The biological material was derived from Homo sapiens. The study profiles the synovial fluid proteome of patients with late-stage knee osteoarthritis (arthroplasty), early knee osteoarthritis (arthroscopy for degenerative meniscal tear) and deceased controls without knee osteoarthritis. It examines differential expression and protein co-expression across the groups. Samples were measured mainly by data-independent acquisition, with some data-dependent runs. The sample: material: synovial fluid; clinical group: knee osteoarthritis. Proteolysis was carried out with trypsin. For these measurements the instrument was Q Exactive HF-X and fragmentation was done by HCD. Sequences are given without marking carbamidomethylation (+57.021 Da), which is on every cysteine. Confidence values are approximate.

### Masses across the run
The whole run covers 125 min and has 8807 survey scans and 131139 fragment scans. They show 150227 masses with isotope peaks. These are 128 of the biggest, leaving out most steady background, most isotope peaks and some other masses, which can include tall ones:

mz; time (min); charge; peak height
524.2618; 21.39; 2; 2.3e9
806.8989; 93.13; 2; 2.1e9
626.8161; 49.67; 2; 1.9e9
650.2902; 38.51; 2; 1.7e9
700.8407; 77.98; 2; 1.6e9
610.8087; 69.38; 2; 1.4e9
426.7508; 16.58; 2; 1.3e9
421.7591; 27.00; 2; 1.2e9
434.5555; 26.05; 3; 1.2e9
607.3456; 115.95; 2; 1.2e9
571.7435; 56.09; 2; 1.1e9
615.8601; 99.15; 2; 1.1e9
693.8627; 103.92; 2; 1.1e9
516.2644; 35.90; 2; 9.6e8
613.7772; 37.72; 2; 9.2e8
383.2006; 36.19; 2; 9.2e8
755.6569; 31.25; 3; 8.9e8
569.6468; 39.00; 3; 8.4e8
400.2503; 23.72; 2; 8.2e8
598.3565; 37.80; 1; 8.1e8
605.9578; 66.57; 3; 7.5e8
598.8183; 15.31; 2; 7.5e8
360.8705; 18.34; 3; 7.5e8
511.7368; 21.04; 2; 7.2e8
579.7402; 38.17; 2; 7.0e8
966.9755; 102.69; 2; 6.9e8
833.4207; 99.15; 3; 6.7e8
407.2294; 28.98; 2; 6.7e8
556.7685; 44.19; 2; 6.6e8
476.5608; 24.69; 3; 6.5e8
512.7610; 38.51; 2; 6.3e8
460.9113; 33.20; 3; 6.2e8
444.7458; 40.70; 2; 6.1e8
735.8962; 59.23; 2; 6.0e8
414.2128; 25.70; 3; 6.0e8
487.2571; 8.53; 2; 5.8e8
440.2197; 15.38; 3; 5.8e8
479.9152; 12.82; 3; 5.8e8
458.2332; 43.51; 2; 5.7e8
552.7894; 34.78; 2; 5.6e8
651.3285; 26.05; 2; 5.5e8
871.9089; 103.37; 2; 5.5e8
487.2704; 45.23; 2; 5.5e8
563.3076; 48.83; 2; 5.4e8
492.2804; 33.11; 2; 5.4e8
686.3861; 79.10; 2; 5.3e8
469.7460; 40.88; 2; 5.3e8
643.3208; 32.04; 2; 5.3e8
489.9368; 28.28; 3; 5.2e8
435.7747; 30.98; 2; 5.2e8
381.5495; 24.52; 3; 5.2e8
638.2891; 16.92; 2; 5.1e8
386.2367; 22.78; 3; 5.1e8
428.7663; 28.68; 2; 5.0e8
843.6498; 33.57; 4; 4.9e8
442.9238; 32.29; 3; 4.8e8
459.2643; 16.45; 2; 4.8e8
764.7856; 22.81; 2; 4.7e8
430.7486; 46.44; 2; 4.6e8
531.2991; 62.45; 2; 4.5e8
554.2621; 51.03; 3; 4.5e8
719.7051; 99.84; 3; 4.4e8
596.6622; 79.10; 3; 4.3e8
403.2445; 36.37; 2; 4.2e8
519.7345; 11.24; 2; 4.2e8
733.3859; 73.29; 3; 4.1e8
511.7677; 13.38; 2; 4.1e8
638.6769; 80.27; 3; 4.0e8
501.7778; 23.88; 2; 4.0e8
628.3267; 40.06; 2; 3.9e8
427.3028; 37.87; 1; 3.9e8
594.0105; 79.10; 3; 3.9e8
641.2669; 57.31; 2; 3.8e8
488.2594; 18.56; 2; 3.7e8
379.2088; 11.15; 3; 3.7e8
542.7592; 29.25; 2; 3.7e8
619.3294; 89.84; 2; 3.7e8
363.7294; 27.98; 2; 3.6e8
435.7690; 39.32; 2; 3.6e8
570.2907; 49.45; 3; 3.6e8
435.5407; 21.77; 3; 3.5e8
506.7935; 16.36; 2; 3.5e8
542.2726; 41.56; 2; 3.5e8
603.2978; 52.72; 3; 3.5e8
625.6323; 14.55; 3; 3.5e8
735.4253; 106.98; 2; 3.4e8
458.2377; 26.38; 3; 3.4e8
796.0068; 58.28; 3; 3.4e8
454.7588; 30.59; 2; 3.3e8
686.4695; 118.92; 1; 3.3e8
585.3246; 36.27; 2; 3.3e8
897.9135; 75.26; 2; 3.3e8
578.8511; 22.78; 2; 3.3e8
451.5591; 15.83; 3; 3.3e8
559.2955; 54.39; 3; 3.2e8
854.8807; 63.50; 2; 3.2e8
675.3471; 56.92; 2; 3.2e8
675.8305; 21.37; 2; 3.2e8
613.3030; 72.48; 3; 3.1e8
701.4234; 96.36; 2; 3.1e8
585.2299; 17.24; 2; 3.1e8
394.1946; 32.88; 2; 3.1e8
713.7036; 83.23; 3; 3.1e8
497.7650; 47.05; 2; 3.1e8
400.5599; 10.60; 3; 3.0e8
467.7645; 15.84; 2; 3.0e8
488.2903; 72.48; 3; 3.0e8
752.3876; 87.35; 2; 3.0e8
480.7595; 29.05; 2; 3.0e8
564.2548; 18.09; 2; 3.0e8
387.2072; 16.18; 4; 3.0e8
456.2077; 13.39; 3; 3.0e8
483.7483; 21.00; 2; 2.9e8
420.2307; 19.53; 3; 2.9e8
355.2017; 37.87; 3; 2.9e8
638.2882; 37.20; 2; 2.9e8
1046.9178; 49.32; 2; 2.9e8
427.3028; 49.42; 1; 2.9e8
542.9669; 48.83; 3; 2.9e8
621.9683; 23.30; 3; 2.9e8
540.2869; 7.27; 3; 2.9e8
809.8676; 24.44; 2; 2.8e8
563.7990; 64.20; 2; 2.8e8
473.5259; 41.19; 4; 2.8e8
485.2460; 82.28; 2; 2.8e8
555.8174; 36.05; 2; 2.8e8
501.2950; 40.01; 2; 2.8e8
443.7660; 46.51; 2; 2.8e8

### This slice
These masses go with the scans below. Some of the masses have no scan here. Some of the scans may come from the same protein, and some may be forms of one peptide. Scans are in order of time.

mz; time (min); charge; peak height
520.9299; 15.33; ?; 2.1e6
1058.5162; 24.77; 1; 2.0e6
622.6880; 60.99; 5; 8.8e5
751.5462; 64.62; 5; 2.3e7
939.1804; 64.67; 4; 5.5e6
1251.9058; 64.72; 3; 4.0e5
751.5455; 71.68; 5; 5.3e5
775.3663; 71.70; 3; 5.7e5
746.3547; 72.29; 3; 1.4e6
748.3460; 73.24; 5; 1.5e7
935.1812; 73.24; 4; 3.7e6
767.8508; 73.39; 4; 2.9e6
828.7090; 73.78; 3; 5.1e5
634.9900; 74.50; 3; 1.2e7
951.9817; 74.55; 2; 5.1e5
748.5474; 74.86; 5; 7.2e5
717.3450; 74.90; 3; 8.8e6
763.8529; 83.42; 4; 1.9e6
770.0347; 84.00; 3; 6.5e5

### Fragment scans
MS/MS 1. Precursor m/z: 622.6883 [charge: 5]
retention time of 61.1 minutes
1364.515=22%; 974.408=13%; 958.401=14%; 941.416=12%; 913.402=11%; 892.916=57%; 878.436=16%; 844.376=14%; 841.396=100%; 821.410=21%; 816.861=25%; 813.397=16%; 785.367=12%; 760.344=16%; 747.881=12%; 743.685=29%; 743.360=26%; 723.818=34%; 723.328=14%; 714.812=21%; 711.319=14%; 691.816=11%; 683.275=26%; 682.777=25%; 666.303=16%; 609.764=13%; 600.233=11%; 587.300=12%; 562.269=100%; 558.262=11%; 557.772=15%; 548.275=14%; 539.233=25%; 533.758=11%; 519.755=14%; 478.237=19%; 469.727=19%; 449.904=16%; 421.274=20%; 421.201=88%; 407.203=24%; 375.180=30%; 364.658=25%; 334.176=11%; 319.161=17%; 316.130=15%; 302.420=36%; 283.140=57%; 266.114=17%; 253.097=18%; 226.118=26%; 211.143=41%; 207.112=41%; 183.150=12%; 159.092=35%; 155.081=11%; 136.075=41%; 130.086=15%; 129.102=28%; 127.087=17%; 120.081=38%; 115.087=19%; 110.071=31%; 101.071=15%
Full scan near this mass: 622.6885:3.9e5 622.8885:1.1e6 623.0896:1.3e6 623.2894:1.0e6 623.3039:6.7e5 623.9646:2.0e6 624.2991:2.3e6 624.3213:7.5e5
Top hit: DHSHGPPLPQGPPPLLPMSCSSCQHATFG
ID confidence: 70%
Could also be: -
Interpreted peaks: 253.097 [b2]; 316.130 [b6^2]; 364.658 [b7^2]; 841.396 [b8]; 421.201 [b8^2]; 469.727 [b9^2]; 533.758 [b10^2]; 562.269 [b11^2]; 375.180 [b11^3]; 813.397 [a8]; 283.140 [internal PQG]; 101.071 [immonium Q]; 110.071 [immonium H]; 120.081 [immonium F]

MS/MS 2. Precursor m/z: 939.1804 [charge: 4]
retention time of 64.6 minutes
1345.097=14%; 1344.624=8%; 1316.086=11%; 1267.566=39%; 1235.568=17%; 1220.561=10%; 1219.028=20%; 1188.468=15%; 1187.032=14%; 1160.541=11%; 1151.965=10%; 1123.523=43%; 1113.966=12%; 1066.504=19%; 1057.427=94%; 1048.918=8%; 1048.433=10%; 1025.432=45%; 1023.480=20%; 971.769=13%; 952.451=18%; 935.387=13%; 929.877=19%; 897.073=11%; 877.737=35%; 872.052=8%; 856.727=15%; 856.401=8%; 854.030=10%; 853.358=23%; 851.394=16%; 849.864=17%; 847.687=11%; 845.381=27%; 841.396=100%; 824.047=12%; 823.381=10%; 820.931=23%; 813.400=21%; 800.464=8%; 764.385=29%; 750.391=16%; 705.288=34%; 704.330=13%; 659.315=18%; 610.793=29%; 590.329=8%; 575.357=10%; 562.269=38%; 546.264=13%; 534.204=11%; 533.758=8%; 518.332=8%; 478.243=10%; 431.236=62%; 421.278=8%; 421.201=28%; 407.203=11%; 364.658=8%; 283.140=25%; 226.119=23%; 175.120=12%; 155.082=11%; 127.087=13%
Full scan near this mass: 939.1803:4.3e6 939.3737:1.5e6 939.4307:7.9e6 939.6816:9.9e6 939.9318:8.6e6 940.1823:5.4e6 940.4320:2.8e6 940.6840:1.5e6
Top hit: DHSHGPPLPQGPPPLLPM(ox)SCSSCQHATFGTN(deam)GAQR
ID confidence: 90%
Could also be: DHSHGPPLPQGPPPLLP(ox)MSCSSCQHATFGTN(deam)GAQR - 5%
Interpreted peaks, taking the likeliest candidate: 175.120 [y1]; 431.236 [y4]; 546.264 [y5]; 704.330 [y7]; 851.394 [y8]; 952.451 [y9]; 1023.480 [y10]; 1160.541 [y11]; 935.387 [y17^2]; 1057.427 [y19^2]; 705.288 [y19^3]; 1113.966 [y20^2]; 1219.028 [y22^2]; 1267.566 [y23^2]; 845.381 [y23^3]; 1316.086 [y24^2]; 877.737 [y24^3]; 971.769 [y27^3]; 534.204 [b5]; 364.658 [b7^2]; 841.396 [b8]; 421.201 [b8^2]; 1066.504 [b10]; 533.758 [b10^2]; 1123.523 [b11]; 562.269 [b11^2]; 1220.561 [b12]; 610.793 [b12^2]; 659.315 [b13^2]; 764.385 [b15^2]; 820.931 [b16^2]; 1025.432 [y19-CH4SO^2]; 1048.433 [y19-H2O^2]; 1048.918 [y19-NH3^2]; 1187.032 [y22-CH4SO^2]; 1235.568 [y23-CH4SO^2]; 823.381 [b8-H2O]; 813.400 [a8]; 127.087 [internal GP-CO]; 155.082 [internal GP]; 226.119 [internal PQ]; 283.140 [internal PQG]; 421.278 [internal PPLL]; 518.332 [internal PPPLL]; 590.329 [internal PPLPQG]

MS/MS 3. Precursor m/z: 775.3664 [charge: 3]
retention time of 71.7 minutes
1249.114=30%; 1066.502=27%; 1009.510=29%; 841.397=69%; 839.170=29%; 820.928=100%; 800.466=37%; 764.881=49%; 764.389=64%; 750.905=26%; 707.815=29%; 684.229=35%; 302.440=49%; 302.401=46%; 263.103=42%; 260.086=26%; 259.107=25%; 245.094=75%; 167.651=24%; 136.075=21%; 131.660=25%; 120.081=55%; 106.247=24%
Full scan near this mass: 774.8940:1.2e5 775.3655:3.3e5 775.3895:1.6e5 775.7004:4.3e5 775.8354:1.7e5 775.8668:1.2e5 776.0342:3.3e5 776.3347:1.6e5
Relative to scan 2, the neutral mass is about 1429.62 Da lighter. The peaks in common include that scan's b8, b10, b15^2 and b16^2.
Top hit: DHSHGPPLPQGPPPLLPM(ox)SCSS
ID confidence: 55%
Could also be: -
Interpreted peaks: 684.229 [y6]; 841.397 [b8]; 1066.502 [b10]; 764.389 [b15^2]; 820.928 [b16^2]

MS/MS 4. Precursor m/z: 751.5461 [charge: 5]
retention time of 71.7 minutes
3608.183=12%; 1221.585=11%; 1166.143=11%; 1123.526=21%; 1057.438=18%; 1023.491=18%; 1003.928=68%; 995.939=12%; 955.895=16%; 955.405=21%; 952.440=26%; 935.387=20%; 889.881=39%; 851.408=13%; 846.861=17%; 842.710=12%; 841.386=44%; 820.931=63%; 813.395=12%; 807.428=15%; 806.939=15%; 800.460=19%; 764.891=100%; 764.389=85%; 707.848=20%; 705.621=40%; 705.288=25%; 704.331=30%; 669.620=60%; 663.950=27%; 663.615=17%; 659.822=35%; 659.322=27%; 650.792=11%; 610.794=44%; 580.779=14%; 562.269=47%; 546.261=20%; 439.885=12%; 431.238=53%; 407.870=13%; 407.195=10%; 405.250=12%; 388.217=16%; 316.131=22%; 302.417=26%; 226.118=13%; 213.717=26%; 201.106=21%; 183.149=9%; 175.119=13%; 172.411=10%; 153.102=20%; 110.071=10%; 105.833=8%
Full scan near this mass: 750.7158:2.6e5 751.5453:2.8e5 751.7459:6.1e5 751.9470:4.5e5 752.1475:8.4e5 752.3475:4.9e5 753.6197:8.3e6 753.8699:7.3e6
Same neutral mass as scan 2, in a different charge state, but 7 min later. The peaks in common include scan 2's y5, y7, y8, y9, y10, y17^2, y19^2 and y19^3.
Top hit: DHSHGPPLPQGPPPLLPM(ox)SCSSCQHATFGTN(deam)GAQR
ID confidence: 90%
Could also be: DHSHGPPLPQGPPPLLP(ox)MSCSSCQHATFGTN(deam)GAQR - 5%
Interpreted peaks, taking the likeliest candidate: 175.119 [y1]; 431.238 [y4]; 546.261 [y5]; 704.331 [y7]; 851.408 [y8]; 952.440 [y9]; 1023.491 [y10]; 580.779 [y11^2]; 935.387 [y17^2]; 1057.438 [y19^2]; 705.288 [y19^3]; 316.131 [b6^2]; 841.386 [b8]; 1123.526 [b11]; 562.269 [b11^2]; 610.794 [b12^2]; 659.322 [b13^2]; 439.885 [b13^3]; 707.848 [b14^2]; 764.389 [b15^2]; 820.931 [b16^2]; 226.118 [internal PQ]; 405.250 [internal PPLP]; 407.195 [internal TFGT]; 110.071 [immonium H]; 659.822 [b13^2 13C]; 705.621 [y19^3 13C]; 764.891 [b15^2 13C]

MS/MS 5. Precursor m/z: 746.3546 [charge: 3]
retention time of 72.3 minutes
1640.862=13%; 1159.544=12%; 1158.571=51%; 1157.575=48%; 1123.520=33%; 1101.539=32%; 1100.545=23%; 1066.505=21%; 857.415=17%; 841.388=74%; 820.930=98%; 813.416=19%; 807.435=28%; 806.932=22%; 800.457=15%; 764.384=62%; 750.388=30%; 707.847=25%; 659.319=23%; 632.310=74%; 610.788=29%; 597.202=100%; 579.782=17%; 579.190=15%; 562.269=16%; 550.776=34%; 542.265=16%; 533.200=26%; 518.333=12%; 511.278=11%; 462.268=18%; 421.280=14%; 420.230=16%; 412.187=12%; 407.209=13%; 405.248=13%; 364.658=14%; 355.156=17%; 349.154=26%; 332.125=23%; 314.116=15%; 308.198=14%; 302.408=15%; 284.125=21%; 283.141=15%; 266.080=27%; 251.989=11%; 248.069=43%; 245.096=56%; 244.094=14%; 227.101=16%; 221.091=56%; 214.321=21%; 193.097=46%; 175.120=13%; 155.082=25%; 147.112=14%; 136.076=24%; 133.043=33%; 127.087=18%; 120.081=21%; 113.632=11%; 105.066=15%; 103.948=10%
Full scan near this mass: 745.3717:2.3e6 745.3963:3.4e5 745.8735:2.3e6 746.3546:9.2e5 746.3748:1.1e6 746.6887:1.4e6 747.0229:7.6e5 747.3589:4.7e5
Against scan 2, this peptide measures about 1516.65 Da lighter. The peaks in common include that scan's b8, b10, b11, b11^2, b12^2, b13^2, b15^2 and b16^2.
Top hit: DHSHGPPLPQGPPPLLPM(ox)SCS
ID confidence: 95%
Could also be: -
Interpreted peaks: 266.080 [y2]; 597.202 [y5]; 364.658 [b7^2]; 841.388 [b8]; 1066.505 [b10]; 1123.520 [b11]; 562.269 [b11^2]; 610.788 [b12^2]; 659.319 [b13^2]; 707.847 [b14^2]; 764.384 [b15^2]; 1640.862 [b16]; 820.930 [b16^2]; 248.069 [y2-H2O]; 533.200 [y5-CH4SO]; 579.190 [y5-H2O]; 283.141 [internal PQG]; 308.198 [internal PPL]; 314.116 [internal PM(ox)S-H2O]; 332.125 [internal PM(ox)S]; 405.248 [internal PPLP]; 421.280 [internal PPLL]; 518.333 [internal PPPLL]; 133.043 [immonium C(cam)]

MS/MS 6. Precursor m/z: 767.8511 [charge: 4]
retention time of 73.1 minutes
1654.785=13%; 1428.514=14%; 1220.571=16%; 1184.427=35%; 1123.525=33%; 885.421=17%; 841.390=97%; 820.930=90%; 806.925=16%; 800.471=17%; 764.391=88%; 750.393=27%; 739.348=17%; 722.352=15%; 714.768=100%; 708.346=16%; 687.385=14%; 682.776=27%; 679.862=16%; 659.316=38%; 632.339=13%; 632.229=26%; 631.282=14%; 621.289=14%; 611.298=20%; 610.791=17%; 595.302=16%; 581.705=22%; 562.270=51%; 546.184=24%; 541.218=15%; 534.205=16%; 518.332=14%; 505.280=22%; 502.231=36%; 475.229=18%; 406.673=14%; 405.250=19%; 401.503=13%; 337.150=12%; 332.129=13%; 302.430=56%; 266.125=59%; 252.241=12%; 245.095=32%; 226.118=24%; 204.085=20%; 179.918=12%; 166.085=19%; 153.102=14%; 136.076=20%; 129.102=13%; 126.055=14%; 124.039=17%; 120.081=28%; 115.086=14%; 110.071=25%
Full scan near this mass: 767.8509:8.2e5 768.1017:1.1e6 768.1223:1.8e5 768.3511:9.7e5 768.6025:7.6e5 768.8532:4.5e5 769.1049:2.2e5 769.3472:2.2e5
Compared with scan 5, the neutral mass is about 831.33 Da heavier. Recurring here: scan 5's b8, b11, b11^2, b12^2, b13^2, b15^2 and b16^2. Moved by the same mass: scan 5's y5 to 1428.514 (y12 here).
Top hit: DHSHGPPLPQGPPPLLPM(ox)SCSSCQHATF
ID confidence: 80%
Could also be: DHSHGPPLPQGPPPLLP(ox)MSCSSCQHATF - 5%
Interpreted peaks, taking the likeliest candidate: 166.085 [y1]; 475.229 [y4]; 1184.427 [y10]; 1428.514 [y12]; 714.768 [y12^2]; 534.205 [b5]; 841.390 [b8]; 1123.525 [b11]; 562.270 [b11^2]; 1220.571 [b12]; 610.791 [b12^2]; 659.316 [b13^2]; 764.391 [b15^2]; 820.930 [b16^2]; 226.118 [internal PQ]; 245.095 [internal PM(ox)]; 266.125 [internal QH]; 332.129 [internal PM(ox)S]; 405.250 [internal PPLP]; 518.332 [internal PPPLL]; 110.071 [immonium H]; 120.081 [immonium F]; 611.298 [b12^2 13C]

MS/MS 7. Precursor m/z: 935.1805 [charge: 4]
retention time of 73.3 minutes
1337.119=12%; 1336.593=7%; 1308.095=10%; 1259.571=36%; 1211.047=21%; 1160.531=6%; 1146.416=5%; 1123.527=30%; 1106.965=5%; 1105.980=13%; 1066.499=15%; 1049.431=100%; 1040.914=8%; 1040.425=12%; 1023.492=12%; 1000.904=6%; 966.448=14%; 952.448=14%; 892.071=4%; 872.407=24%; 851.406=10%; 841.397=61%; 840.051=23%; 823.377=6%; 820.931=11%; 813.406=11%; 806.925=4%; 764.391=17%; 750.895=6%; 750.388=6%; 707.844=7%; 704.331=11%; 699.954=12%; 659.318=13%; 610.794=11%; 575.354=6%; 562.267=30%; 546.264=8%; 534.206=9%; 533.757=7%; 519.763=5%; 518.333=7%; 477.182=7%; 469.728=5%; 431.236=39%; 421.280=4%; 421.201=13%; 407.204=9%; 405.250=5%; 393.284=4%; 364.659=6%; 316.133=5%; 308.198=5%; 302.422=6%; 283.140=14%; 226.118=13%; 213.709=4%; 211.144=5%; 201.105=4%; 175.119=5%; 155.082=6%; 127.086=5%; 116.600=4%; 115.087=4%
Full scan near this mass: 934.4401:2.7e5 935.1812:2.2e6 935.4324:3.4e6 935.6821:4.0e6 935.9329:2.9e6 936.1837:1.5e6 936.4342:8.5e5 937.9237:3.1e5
Relative to scan 2, this peptide measures about 16.00 Da lighter. The peaks in common include that scan's y1, y4, y5, y7, y8, y9, y10 and y11. Shifted by that mass, divided by the ion's charge: scan 2's y19^2 to 1049.431, y19^3 to 699.954, y20^2 to 1105.980, y22^2 to 1211.047, y23^2 to 1259.571.
Top hit: DHSHGPPLPQGPPPLLPMSCSSCQHATFGTN(deam)GAQR
ID confidence: 98%
Could also be: -
Interpreted peaks: 175.119 [y1]; 431.236 [y4]; 546.264 [y5]; 704.331 [y7]; 851.406 [y8]; 952.448 [y9]; 1023.492 [y10]; 1160.531 [y11]; 1000.904 [y18^2]; 1049.431 [y19^2]; 699.954 [y19^3]; 1105.980 [y20^2]; 1211.047 [y22^2]; 1259.571 [y23^2]; 840.051 [y23^3]; 1308.095 [y24^2]; 872.407 [y24^3]; 1336.593 [y25^2]; 966.448 [y27^3]; 477.182 [b4]; 534.206 [b5]; 316.133 [b6^2]; 364.659 [b7^2]; 841.397 [b8]; 421.201 [b8^2]; 469.728 [b9^2]; 1066.499 [b10]; 533.757 [b10^2]; 1123.527 [b11]; 562.267 [b11^2]; 610.794 [b12^2]; 659.318 [b13^2]; 707.844 [b14^2]; 764.391 [b15^2]; 820.931 [b16^2]; 1040.425 [y19-H2O^2]; 1040.914 [y19-NH3^2]; 823.377 [b8-H2O]; 813.406 [a8]; 127.086 [internal GP-CO]; 155.082 [internal GP]; 211.144 [internal PL]; 226.118 [internal PQ]; 283.140 [internal PQG]; 308.198 [internal PPL]; 405.250 [internal PPLP]; 421.280 [internal PPLL]; 518.333 [internal PPPLL]

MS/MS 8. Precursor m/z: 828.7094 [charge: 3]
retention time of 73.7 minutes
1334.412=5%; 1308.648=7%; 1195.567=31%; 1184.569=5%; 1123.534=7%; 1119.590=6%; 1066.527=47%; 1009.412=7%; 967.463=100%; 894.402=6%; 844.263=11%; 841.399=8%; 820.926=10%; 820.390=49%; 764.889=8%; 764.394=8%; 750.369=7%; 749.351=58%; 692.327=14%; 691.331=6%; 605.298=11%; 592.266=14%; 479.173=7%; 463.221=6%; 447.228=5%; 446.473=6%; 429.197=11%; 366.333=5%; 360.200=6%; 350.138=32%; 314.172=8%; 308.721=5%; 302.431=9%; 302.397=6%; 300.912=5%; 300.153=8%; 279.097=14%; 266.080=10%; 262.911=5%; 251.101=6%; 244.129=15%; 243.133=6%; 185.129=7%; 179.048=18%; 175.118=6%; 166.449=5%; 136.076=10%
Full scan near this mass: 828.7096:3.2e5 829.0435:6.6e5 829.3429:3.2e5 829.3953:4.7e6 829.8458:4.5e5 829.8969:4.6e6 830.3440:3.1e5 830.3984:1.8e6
Against scan 5, the neutral mass is about 247.06 Da heavier. The peaks in common include that scan's b8, b10, b11, b15^2 and b16^2. Moved by the same mass: scan 5's y5 to 844.263 (y7 here).
Top hit: DHSHGPPLPQGPPPLLPM(ox)SCSSC
ID confidence: 80%
Could also be: DHSHGPPLPQGPPPLLP(ox)MSCSSC - 5%
Interpreted peaks, taking the likeliest candidate: 179.048 [y1]; 266.080 [y2]; 844.263 [y7]; 841.399 [b8]; 1066.527 [b10]; 1123.534 [b11]; 764.394 [b15^2]; 820.926 [b16^2]

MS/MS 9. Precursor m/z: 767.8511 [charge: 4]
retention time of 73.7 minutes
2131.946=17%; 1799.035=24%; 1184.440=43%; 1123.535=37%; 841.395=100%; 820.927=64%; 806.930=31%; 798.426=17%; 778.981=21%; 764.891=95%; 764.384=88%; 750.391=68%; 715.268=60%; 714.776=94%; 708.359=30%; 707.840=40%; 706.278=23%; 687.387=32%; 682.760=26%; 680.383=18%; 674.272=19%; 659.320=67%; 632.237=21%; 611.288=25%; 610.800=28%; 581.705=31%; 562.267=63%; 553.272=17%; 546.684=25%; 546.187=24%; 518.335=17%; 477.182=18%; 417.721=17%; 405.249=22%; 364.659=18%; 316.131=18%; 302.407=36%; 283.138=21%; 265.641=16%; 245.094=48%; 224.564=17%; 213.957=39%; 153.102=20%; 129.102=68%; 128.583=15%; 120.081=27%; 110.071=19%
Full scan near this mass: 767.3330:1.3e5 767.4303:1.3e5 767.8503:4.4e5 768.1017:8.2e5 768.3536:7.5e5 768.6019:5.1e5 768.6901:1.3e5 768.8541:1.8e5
Relative to scan 5, this peptide measures about 831.33 Da heavier. Recurring here: scan 5's b8, b11, b11^2, b12^2, b13^2, b14^2, b15^2 and b16^2.
Top hit: DHSHGPPLPQGPPPLLPM(ox)SCSSCQHATF
ID confidence: 80%
Could also be: DHSHGPPLPQGPPPLLP(ox)MSCSSCQHATF - 5%
Interpreted peaks, taking the likeliest candidate: 1184.440 [y10]; 714.776 [y12^2]; 477.182 [b4]; 316.131 [b6^2]; 364.659 [b7^2]; 841.395 [b8]; 1123.535 [b11]; 562.267 [b11^2]; 610.800 [b12^2]; 659.320 [b13^2]; 707.840 [b14^2]; 764.384 [b15^2]; 820.927 [b16^2]; 553.272 [b11-H2O^2]; 245.094 [internal PM(ox)]; 283.138 [internal PQG]; 405.249 [internal PPLP]; 518.335 [internal PPPLL]; 110.071 [immonium H]; 120.081 [immonium F]; 764.891 [b15^2 13C]

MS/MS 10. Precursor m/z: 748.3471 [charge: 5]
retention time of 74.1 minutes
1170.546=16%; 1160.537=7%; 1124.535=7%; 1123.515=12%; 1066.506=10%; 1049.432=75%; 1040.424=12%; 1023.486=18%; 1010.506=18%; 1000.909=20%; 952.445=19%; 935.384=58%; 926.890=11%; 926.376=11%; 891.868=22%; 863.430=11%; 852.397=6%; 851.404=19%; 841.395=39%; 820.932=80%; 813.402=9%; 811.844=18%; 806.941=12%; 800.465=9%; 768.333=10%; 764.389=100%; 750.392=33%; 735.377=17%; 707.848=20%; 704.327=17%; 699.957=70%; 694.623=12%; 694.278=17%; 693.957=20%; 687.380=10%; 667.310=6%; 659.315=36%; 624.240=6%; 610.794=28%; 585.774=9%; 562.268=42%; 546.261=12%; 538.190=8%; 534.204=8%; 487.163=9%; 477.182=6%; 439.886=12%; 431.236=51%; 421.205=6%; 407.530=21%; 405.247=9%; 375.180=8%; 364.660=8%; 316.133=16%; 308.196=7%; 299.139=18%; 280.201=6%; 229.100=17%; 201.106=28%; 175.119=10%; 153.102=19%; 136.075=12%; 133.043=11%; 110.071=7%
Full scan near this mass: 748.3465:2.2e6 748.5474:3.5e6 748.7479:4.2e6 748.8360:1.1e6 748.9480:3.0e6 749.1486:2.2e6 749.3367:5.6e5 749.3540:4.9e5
Same neutral mass as scan 7, at another charge. Shared peaks include that scan's y7, y8, y9, y10, y11, y18^2, y19^2 and y19^3.
Top hit: DHSHGPPLPQGPPPLLPMSCSSCQHATFGTN(deam)GAQR
ID confidence: 99%
Could also be: -
Interpreted peaks: 175.119 [y1]; 431.236 [y4]; 546.261 [y5]; 704.327 [y7]; 851.404 [y8]; 952.445 [y9]; 1023.486 [y10]; 1160.537 [y11]; 768.333 [y14^2]; 811.844 [y15^2]; 891.868 [y16^2]; 935.384 [y17^2]; 1000.909 [y18^2]; 1049.432 [y19^2]; 699.957 [y19^3]; 477.182 [b4]; 534.204 [b5]; 316.133 [b6^2]; 364.660 [b7^2]; 841.395 [b8]; 421.205 [b8^2]; 1066.506 [b10]; 1123.515 [b11]; 562.268 [b11^2]; 375.180 [b11^3]; 610.794 [b12^2]; 407.530 [b12^3]; 659.315 [b13^2]; 439.886 [b13^3]; 707.848 [b14^2]; 764.389 [b15^2]; 820.932 [b16^2]; 926.376 [y17-H2O^2]; 1040.424 [y19-H2O^2]; 813.402 [a8]; 201.106 [internal PM-CO]; 229.100 [internal PM]; 308.196 [internal PPL]; 405.247 [internal PPLP]; 110.071 [immonium H]; 133.043 [immonium C(cam)]

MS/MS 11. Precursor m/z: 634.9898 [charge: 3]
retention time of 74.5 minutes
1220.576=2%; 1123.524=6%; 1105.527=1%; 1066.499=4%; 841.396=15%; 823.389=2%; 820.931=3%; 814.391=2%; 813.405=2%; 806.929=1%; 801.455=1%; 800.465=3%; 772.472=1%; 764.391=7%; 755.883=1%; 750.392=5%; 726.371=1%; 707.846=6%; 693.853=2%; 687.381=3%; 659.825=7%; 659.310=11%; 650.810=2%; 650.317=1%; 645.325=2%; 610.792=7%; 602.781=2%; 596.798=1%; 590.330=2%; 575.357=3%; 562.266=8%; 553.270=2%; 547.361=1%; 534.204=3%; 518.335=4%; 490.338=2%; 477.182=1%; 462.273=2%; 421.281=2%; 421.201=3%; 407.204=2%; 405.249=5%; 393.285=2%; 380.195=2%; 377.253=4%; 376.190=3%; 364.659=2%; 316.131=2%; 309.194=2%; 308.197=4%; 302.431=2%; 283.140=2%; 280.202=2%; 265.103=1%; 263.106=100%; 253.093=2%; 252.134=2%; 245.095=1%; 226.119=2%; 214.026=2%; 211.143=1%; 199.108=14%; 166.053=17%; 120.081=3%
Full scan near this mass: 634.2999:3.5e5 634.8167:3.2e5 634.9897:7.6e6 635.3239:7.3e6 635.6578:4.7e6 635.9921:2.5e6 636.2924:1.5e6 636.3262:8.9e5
Relative to scan 5, this peptide measures about 334.09 Da lighter. Shared peaks include scan 5's b8, b10, b11, b11^2, b12^2, b14^2, b15^2 and b16^2. Moved by the same mass: that scan's y5 to 263.106 (y2 here).
Top hit: DHSHGPPLPQGPPPLLPM(ox)
ID confidence: 99%
Could also be: -
Interpreted peaks: 166.053 [y1]; 263.106 [y2]; 376.190 [y3]; 253.093 [b2]; 477.182 [b4]; 534.204 [b5]; 316.131 [b6^2]; 364.659 [b7^2]; 841.396 [b8]; 421.201 [b8^2]; 1066.499 [b10]; 1123.524 [b11]; 562.266 [b11^2]; 1220.576 [b12]; 610.792 [b12^2]; 707.846 [b14^2]; 764.391 [b15^2]; 820.931 [b16^2]; 199.108 [y2-CH4SO]; 245.095 [y2-H2O]; 823.389 [b8-H2O]; 1105.527 [b11-H2O]; 650.317 [b13-H2O^2]; 650.810 [b13-NH3^2]; 813.405 [a8]; 211.143 [internal PL]; 226.119 [internal PQ]; 252.134 [internal GPP]; 283.140 [internal PQG]; 308.197 [internal PPL]; 380.195 [internal PQGP]; 405.249 [internal PPLP]; 421.281 [internal PPLL]; 518.335 [internal PPPLL]; 590.330 [internal PPLPQG]

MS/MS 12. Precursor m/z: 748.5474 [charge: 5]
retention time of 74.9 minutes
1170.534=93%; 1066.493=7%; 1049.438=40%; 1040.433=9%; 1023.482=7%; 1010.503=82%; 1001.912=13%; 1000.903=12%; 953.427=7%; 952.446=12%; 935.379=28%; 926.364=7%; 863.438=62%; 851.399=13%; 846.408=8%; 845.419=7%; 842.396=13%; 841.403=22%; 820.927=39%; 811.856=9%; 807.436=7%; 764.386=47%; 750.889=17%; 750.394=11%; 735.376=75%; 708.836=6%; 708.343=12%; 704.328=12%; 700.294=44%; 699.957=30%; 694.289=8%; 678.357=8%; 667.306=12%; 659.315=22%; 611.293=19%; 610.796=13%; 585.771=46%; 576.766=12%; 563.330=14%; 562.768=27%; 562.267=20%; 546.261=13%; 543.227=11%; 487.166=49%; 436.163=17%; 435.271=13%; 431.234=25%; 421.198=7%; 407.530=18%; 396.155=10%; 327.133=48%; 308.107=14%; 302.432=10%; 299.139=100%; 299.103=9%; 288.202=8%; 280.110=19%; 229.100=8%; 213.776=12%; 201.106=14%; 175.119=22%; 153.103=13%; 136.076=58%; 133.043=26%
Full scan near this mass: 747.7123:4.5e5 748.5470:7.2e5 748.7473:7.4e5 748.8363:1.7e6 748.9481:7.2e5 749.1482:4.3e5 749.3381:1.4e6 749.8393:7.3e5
Top hit: DHSHGPPLPQGPPPLLPMSCSSCQHATFGTN(deam)GAQR as its M+1 isotope
ID confidence: 90%
Could also be: -
Interpreted peaks: 175.119 [y1]; 431.234 [y4]; 546.261 [y5]; 704.328 [y7]; 851.399 [y8]; 952.446 [y9]; 1023.482 [y10]; 811.856 [y15^2]; 935.379 [y17^2]; 1000.903 [y18^2]; 1049.438 [y19^2]; 699.957 [y19^3]; 841.403 [b8]; 421.198 [b8^2]; 1066.493 [b10]; 562.267 [b11^2]; 610.796 [b12^2]; 407.530 [b12^3]; 659.315 [b13^2]; 764.386 [b15^2]; 820.927 [b16^2]; 926.364 [y17-H2O^2]; 1040.433 [y19-H2O^2]; 133.043 [immonium C(cam)]; 562.768 [b11^2 13C]; 611.293 [b12^2 13C]; 700.294 [y19^3 13C]

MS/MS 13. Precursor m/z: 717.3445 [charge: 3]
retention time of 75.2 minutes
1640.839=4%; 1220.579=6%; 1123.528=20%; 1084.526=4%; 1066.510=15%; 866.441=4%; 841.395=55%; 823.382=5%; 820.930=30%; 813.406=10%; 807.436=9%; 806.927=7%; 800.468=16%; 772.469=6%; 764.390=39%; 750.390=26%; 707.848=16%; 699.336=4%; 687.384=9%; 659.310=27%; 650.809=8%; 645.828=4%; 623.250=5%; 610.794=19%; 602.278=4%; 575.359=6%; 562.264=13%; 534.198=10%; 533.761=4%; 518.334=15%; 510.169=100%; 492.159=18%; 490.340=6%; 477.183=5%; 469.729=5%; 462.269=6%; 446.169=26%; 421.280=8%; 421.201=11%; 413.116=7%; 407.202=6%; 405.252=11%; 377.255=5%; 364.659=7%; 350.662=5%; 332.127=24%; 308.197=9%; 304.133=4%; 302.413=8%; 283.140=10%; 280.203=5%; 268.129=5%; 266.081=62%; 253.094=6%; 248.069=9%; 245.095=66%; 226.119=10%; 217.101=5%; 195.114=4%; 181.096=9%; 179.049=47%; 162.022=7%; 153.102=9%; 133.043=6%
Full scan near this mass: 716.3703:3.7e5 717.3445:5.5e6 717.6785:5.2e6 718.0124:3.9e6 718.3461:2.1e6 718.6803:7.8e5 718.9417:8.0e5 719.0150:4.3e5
Against scan 5, the neutral mass is about 87.03 Da lighter. Shared peaks include that scan's b10, b11, b11^2, b12^2, b14^2, b15^2, b16 and b16^2. Shifted by that mass: scan 5's y2 to 179.049 (y1 here), y5 to 510.169 (y4 here).
Top hit: DHSHGPPLPQGPPPLLPM(ox)SC
ID confidence: 95%
Could also be: -
Interpreted peaks: 179.049 [y1]; 266.081 [y2]; 413.116 [y3]; 510.169 [y4]; 623.250 [y5]; 1084.526 [y10]; 253.094 [b2]; 477.183 [b4]; 364.659 [b7^2]; 841.395 [b8]; 421.201 [b8^2]; 469.729 [b9^2]; 1066.510 [b10]; 533.761 [b10^2]; 1123.528 [b11]; 562.264 [b11^2]; 1220.579 [b12]; 610.794 [b12^2]; 707.848 [b14^2]; 764.390 [b15^2]; 1640.839 [b16]; 820.930 [b16^2]; 248.069 [y2-H2O]; 446.169 [y4-CH4SO]; 492.159 [y4-H2O]; 866.441 [y8-CH4SO]; 823.382 [b8-H2O]; 602.278 [b12-NH3^2]; 650.809 [b13-NH3^2]; 699.336 [b14-NH3^2]; 195.114 [internal PP]; 217.101 [internal PM(ox)-CO]; 226.119 [internal PQ]; 245.095 [internal PM(ox)]; 283.140 [internal PQG]; 308.197 [internal PPL]; 332.127 [internal PM(ox)S]; 405.252 [internal PPLP]; 421.280 [internal PPLL]; 518.334 [internal PPPLL]; 133.043 [immonium C(cam)]

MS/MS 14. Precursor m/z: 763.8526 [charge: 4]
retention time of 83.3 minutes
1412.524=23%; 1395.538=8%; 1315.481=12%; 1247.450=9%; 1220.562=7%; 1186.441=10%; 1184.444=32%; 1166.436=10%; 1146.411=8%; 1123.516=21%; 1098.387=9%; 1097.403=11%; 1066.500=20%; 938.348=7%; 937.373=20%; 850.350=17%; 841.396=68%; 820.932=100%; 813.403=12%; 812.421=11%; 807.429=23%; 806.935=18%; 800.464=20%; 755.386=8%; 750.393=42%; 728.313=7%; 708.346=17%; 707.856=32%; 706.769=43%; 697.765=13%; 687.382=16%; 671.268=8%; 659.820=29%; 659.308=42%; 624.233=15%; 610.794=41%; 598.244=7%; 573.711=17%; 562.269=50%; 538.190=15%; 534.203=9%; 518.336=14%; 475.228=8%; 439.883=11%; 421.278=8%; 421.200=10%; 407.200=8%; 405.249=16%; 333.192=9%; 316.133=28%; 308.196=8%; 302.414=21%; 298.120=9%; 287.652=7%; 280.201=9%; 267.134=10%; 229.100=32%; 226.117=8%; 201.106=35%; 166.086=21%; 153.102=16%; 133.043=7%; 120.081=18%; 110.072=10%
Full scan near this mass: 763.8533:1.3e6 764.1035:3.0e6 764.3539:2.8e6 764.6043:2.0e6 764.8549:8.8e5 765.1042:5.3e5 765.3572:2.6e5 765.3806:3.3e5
Relative to scan 7, this peptide measures about 685.31 Da lighter. Recurring here: scan 7's b8^2, b10, b11, b11^2, b12^2, b13^2, b14^2 and b16^2. Moved by the same mass, divided by the ion's charge: that scan's y9 to 267.134 (y2 here), y11 to 475.228 (y4 here), y19^2 to 706.769 (y12^2 here).
Top hit: DHSHGPPLPQGPPPLLPMSCSSCQHATF
ID confidence: 99%
Could also be: -
Interpreted peaks: 166.086 [y1]; 267.134 [y2]; 475.228 [y4]; 850.350 [y7]; 937.373 [y8]; 1097.403 [y9]; 1184.444 [y10]; 1315.481 [y11]; 1412.524 [y12]; 706.769 [y12^2]; 534.203 [b5]; 316.133 [b6^2]; 728.313 [b7]; 841.396 [b8]; 421.200 [b8^2]; 1066.500 [b10]; 1123.516 [b11]; 562.269 [b11^2]; 1220.562 [b12]; 610.794 [b12^2]; 659.308 [b13^2]; 439.883 [b13^3]; 707.856 [b14^2]; 820.932 [b16^2]; 1166.436 [y10-H2O]; 1395.538 [y12-NH3]; 697.765 [y12-H2O^2]; 755.386 [b15-H2O^2]; 812.421 [b16-NH3^2]; 813.403 [a8]; 201.106 [internal PM-CO]; 226.117 [internal PQ]; 229.100 [internal PM]; 308.196 [internal PPL]; 405.249 [internal PPLP]; 421.278 [internal PPLL]; 518.336 [internal PPPLL]; 110.072 [immonium H]; 120.081 [immonium F]; 133.043 [immonium C(cam)]

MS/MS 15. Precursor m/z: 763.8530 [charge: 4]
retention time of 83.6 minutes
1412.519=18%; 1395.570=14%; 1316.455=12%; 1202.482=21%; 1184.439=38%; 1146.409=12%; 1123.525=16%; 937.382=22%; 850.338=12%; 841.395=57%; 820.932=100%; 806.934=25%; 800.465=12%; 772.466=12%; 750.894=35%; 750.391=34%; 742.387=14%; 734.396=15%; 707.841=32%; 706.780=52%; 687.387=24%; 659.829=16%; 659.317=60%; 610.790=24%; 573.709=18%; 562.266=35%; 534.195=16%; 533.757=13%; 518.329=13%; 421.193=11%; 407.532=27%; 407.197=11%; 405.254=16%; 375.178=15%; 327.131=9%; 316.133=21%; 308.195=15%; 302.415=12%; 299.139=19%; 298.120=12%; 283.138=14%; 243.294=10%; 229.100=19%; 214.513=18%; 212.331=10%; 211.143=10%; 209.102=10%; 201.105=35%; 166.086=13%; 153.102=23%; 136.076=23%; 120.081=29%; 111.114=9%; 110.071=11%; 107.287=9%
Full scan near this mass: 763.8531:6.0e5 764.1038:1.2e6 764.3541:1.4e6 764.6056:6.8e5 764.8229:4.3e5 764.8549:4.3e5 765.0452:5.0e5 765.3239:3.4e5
Same precursor as scan 14 and at about the same time. The peaks in common include that scan's b14^2, b16^2, y1, y7, y8, y10, y12 and y12^2.
Top hit: DHSHGPPLPQGPPPLLPMSCSSCQHATF
ID confidence: 90%
Could also be: -
Interpreted peaks: 166.086 [y1]; 850.338 [y7]; 937.382 [y8]; 1184.439 [y10]; 1412.519 [y12]; 706.780 [y12^2]; 316.133 [b6^2]; 841.395 [b8]; 421.193 [b8^2]; 533.757 [b10^2]; 1123.525 [b11]; 562.266 [b11^2]; 375.178 [b11^3]; 610.790 [b12^2]; 407.532 [b12^3]; 659.317 [b13^2]; 707.841 [b14^2]; 820.932 [b16^2]; 201.105 [internal PM-CO]; 209.102 [internal HA]; 211.143 [internal PL]; 229.100 [internal PM]; 283.138 [internal PQG]; 308.195 [internal PPL]; 518.329 [internal PPPLL]; 110.071 [immonium H]; 120.081 [immonium F]

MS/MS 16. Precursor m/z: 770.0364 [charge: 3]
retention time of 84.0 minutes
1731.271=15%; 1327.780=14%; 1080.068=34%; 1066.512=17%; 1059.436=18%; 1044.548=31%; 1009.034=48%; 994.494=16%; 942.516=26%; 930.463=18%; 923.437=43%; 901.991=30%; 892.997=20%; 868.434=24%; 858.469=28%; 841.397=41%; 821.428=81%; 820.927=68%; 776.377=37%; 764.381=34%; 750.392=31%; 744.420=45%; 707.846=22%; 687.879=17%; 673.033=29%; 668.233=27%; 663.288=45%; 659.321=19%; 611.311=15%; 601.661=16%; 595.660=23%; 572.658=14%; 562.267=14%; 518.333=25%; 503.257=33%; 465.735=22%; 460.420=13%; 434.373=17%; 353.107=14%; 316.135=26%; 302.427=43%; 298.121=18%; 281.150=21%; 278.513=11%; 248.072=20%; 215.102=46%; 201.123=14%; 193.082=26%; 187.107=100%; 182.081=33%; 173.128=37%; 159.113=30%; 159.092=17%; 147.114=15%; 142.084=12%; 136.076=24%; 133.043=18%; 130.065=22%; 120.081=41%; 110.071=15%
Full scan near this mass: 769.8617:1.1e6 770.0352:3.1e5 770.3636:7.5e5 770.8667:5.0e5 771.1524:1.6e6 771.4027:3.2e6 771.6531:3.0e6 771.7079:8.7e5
Relative to scan 14, the neutral mass is about 744.29 Da lighter. Shared peaks include scan 14's b6^2, b8, b10, b11^2, b13^2, b14^2 and b16^2. Moved by the same mass: that scan's y8 to 193.082 (y2 here), y9 to 353.107 (y3 here), y12 to 668.233 (y6 here).
Top hit: DHSHGPPLPQGPPPLLPMSCSS
ID confidence: 90%
Could also be: -
Interpreted peaks: 193.082 [y2]; 353.107 [y3]; 668.233 [y6]; 316.135 [b6^2]; 841.397 [b8]; 1066.512 [b10]; 562.267 [b11^2]; 659.321 [b13^2]; 707.846 [b14^2]; 764.381 [b15^2]; 820.927 [b16^2]; 110.071 [immonium H]; 133.043 [immonium C(cam)]; 821.428 [b16^2 13C]

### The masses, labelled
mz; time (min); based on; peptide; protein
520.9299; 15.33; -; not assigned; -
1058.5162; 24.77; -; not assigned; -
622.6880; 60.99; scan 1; DHSHGPPLPQGPPPLLPMSCSSCQHATFG (uncertain); HRG, if the peptide is right
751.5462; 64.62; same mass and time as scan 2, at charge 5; DHSHGPPLPQGPPPLLPM(ox)SCSSCQHATFGTN(deam)GAQR (site uncertain); HRG
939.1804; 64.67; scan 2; DHSHGPPLPQGPPPLLPM(ox)SCSSCQHATFGTN(deam)GAQR (site uncertain); HRG
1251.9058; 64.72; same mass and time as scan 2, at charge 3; DHSHGPPLPQGPPPLLPM(ox)SCSSCQHATFGTN(deam)GAQR (site uncertain); HRG
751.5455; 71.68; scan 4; DHSHGPPLPQGPPPLLPM(ox)SCSSCQHATFGTN(deam)GAQR (site uncertain); HRG
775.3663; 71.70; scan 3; DHSHGPPLPQGPPPLLPM(ox)SCSS (uncertain); HRG, if the peptide is right
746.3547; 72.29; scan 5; DHSHGPPLPQGPPPLLPM(ox)SCS; HRG
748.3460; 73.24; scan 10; DHSHGPPLPQGPPPLLPMSCSSCQHATFGTN(deam)GAQR; HRG
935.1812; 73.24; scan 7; DHSHGPPLPQGPPPLLPMSCSSCQHATFGTN(deam)GAQR; HRG
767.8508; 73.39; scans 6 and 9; DHSHGPPLPQGPPPLLPM(ox)SCSSCQHATF (site uncertain); HRG
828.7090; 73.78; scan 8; DHSHGPPLPQGPPPLLPM(ox)SCSSC (site uncertain); HRG
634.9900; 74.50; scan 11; DHSHGPPLPQGPPPLLPM(ox); HRG
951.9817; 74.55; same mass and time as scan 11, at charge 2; DHSHGPPLPQGPPPLLPM(ox); HRG
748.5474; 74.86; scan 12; DHSHGPPLPQGPPPLLPMSCSSCQHATFGTN(deam)GAQR as its M+1 isotope; HRG
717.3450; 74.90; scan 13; DHSHGPPLPQGPPPLLPM(ox)SC; HRG
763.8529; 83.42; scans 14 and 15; DHSHGPPLPQGPPPLLPMSCSSCQHATF; HRG
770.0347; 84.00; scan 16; DHSHGPPLPQGPPPLLPMSCSS; HRG

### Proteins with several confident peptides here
- Scans 2, 4, 5, 6, 7, 8, 9, 10, 11, 12, 13, 14, 15 and 16: 7 peptides of Histidine-rich glycoprotein (HRG, P04196). These scans cover residues 305-339 of its 525 residues. Scans 1 and 3 may belong here too.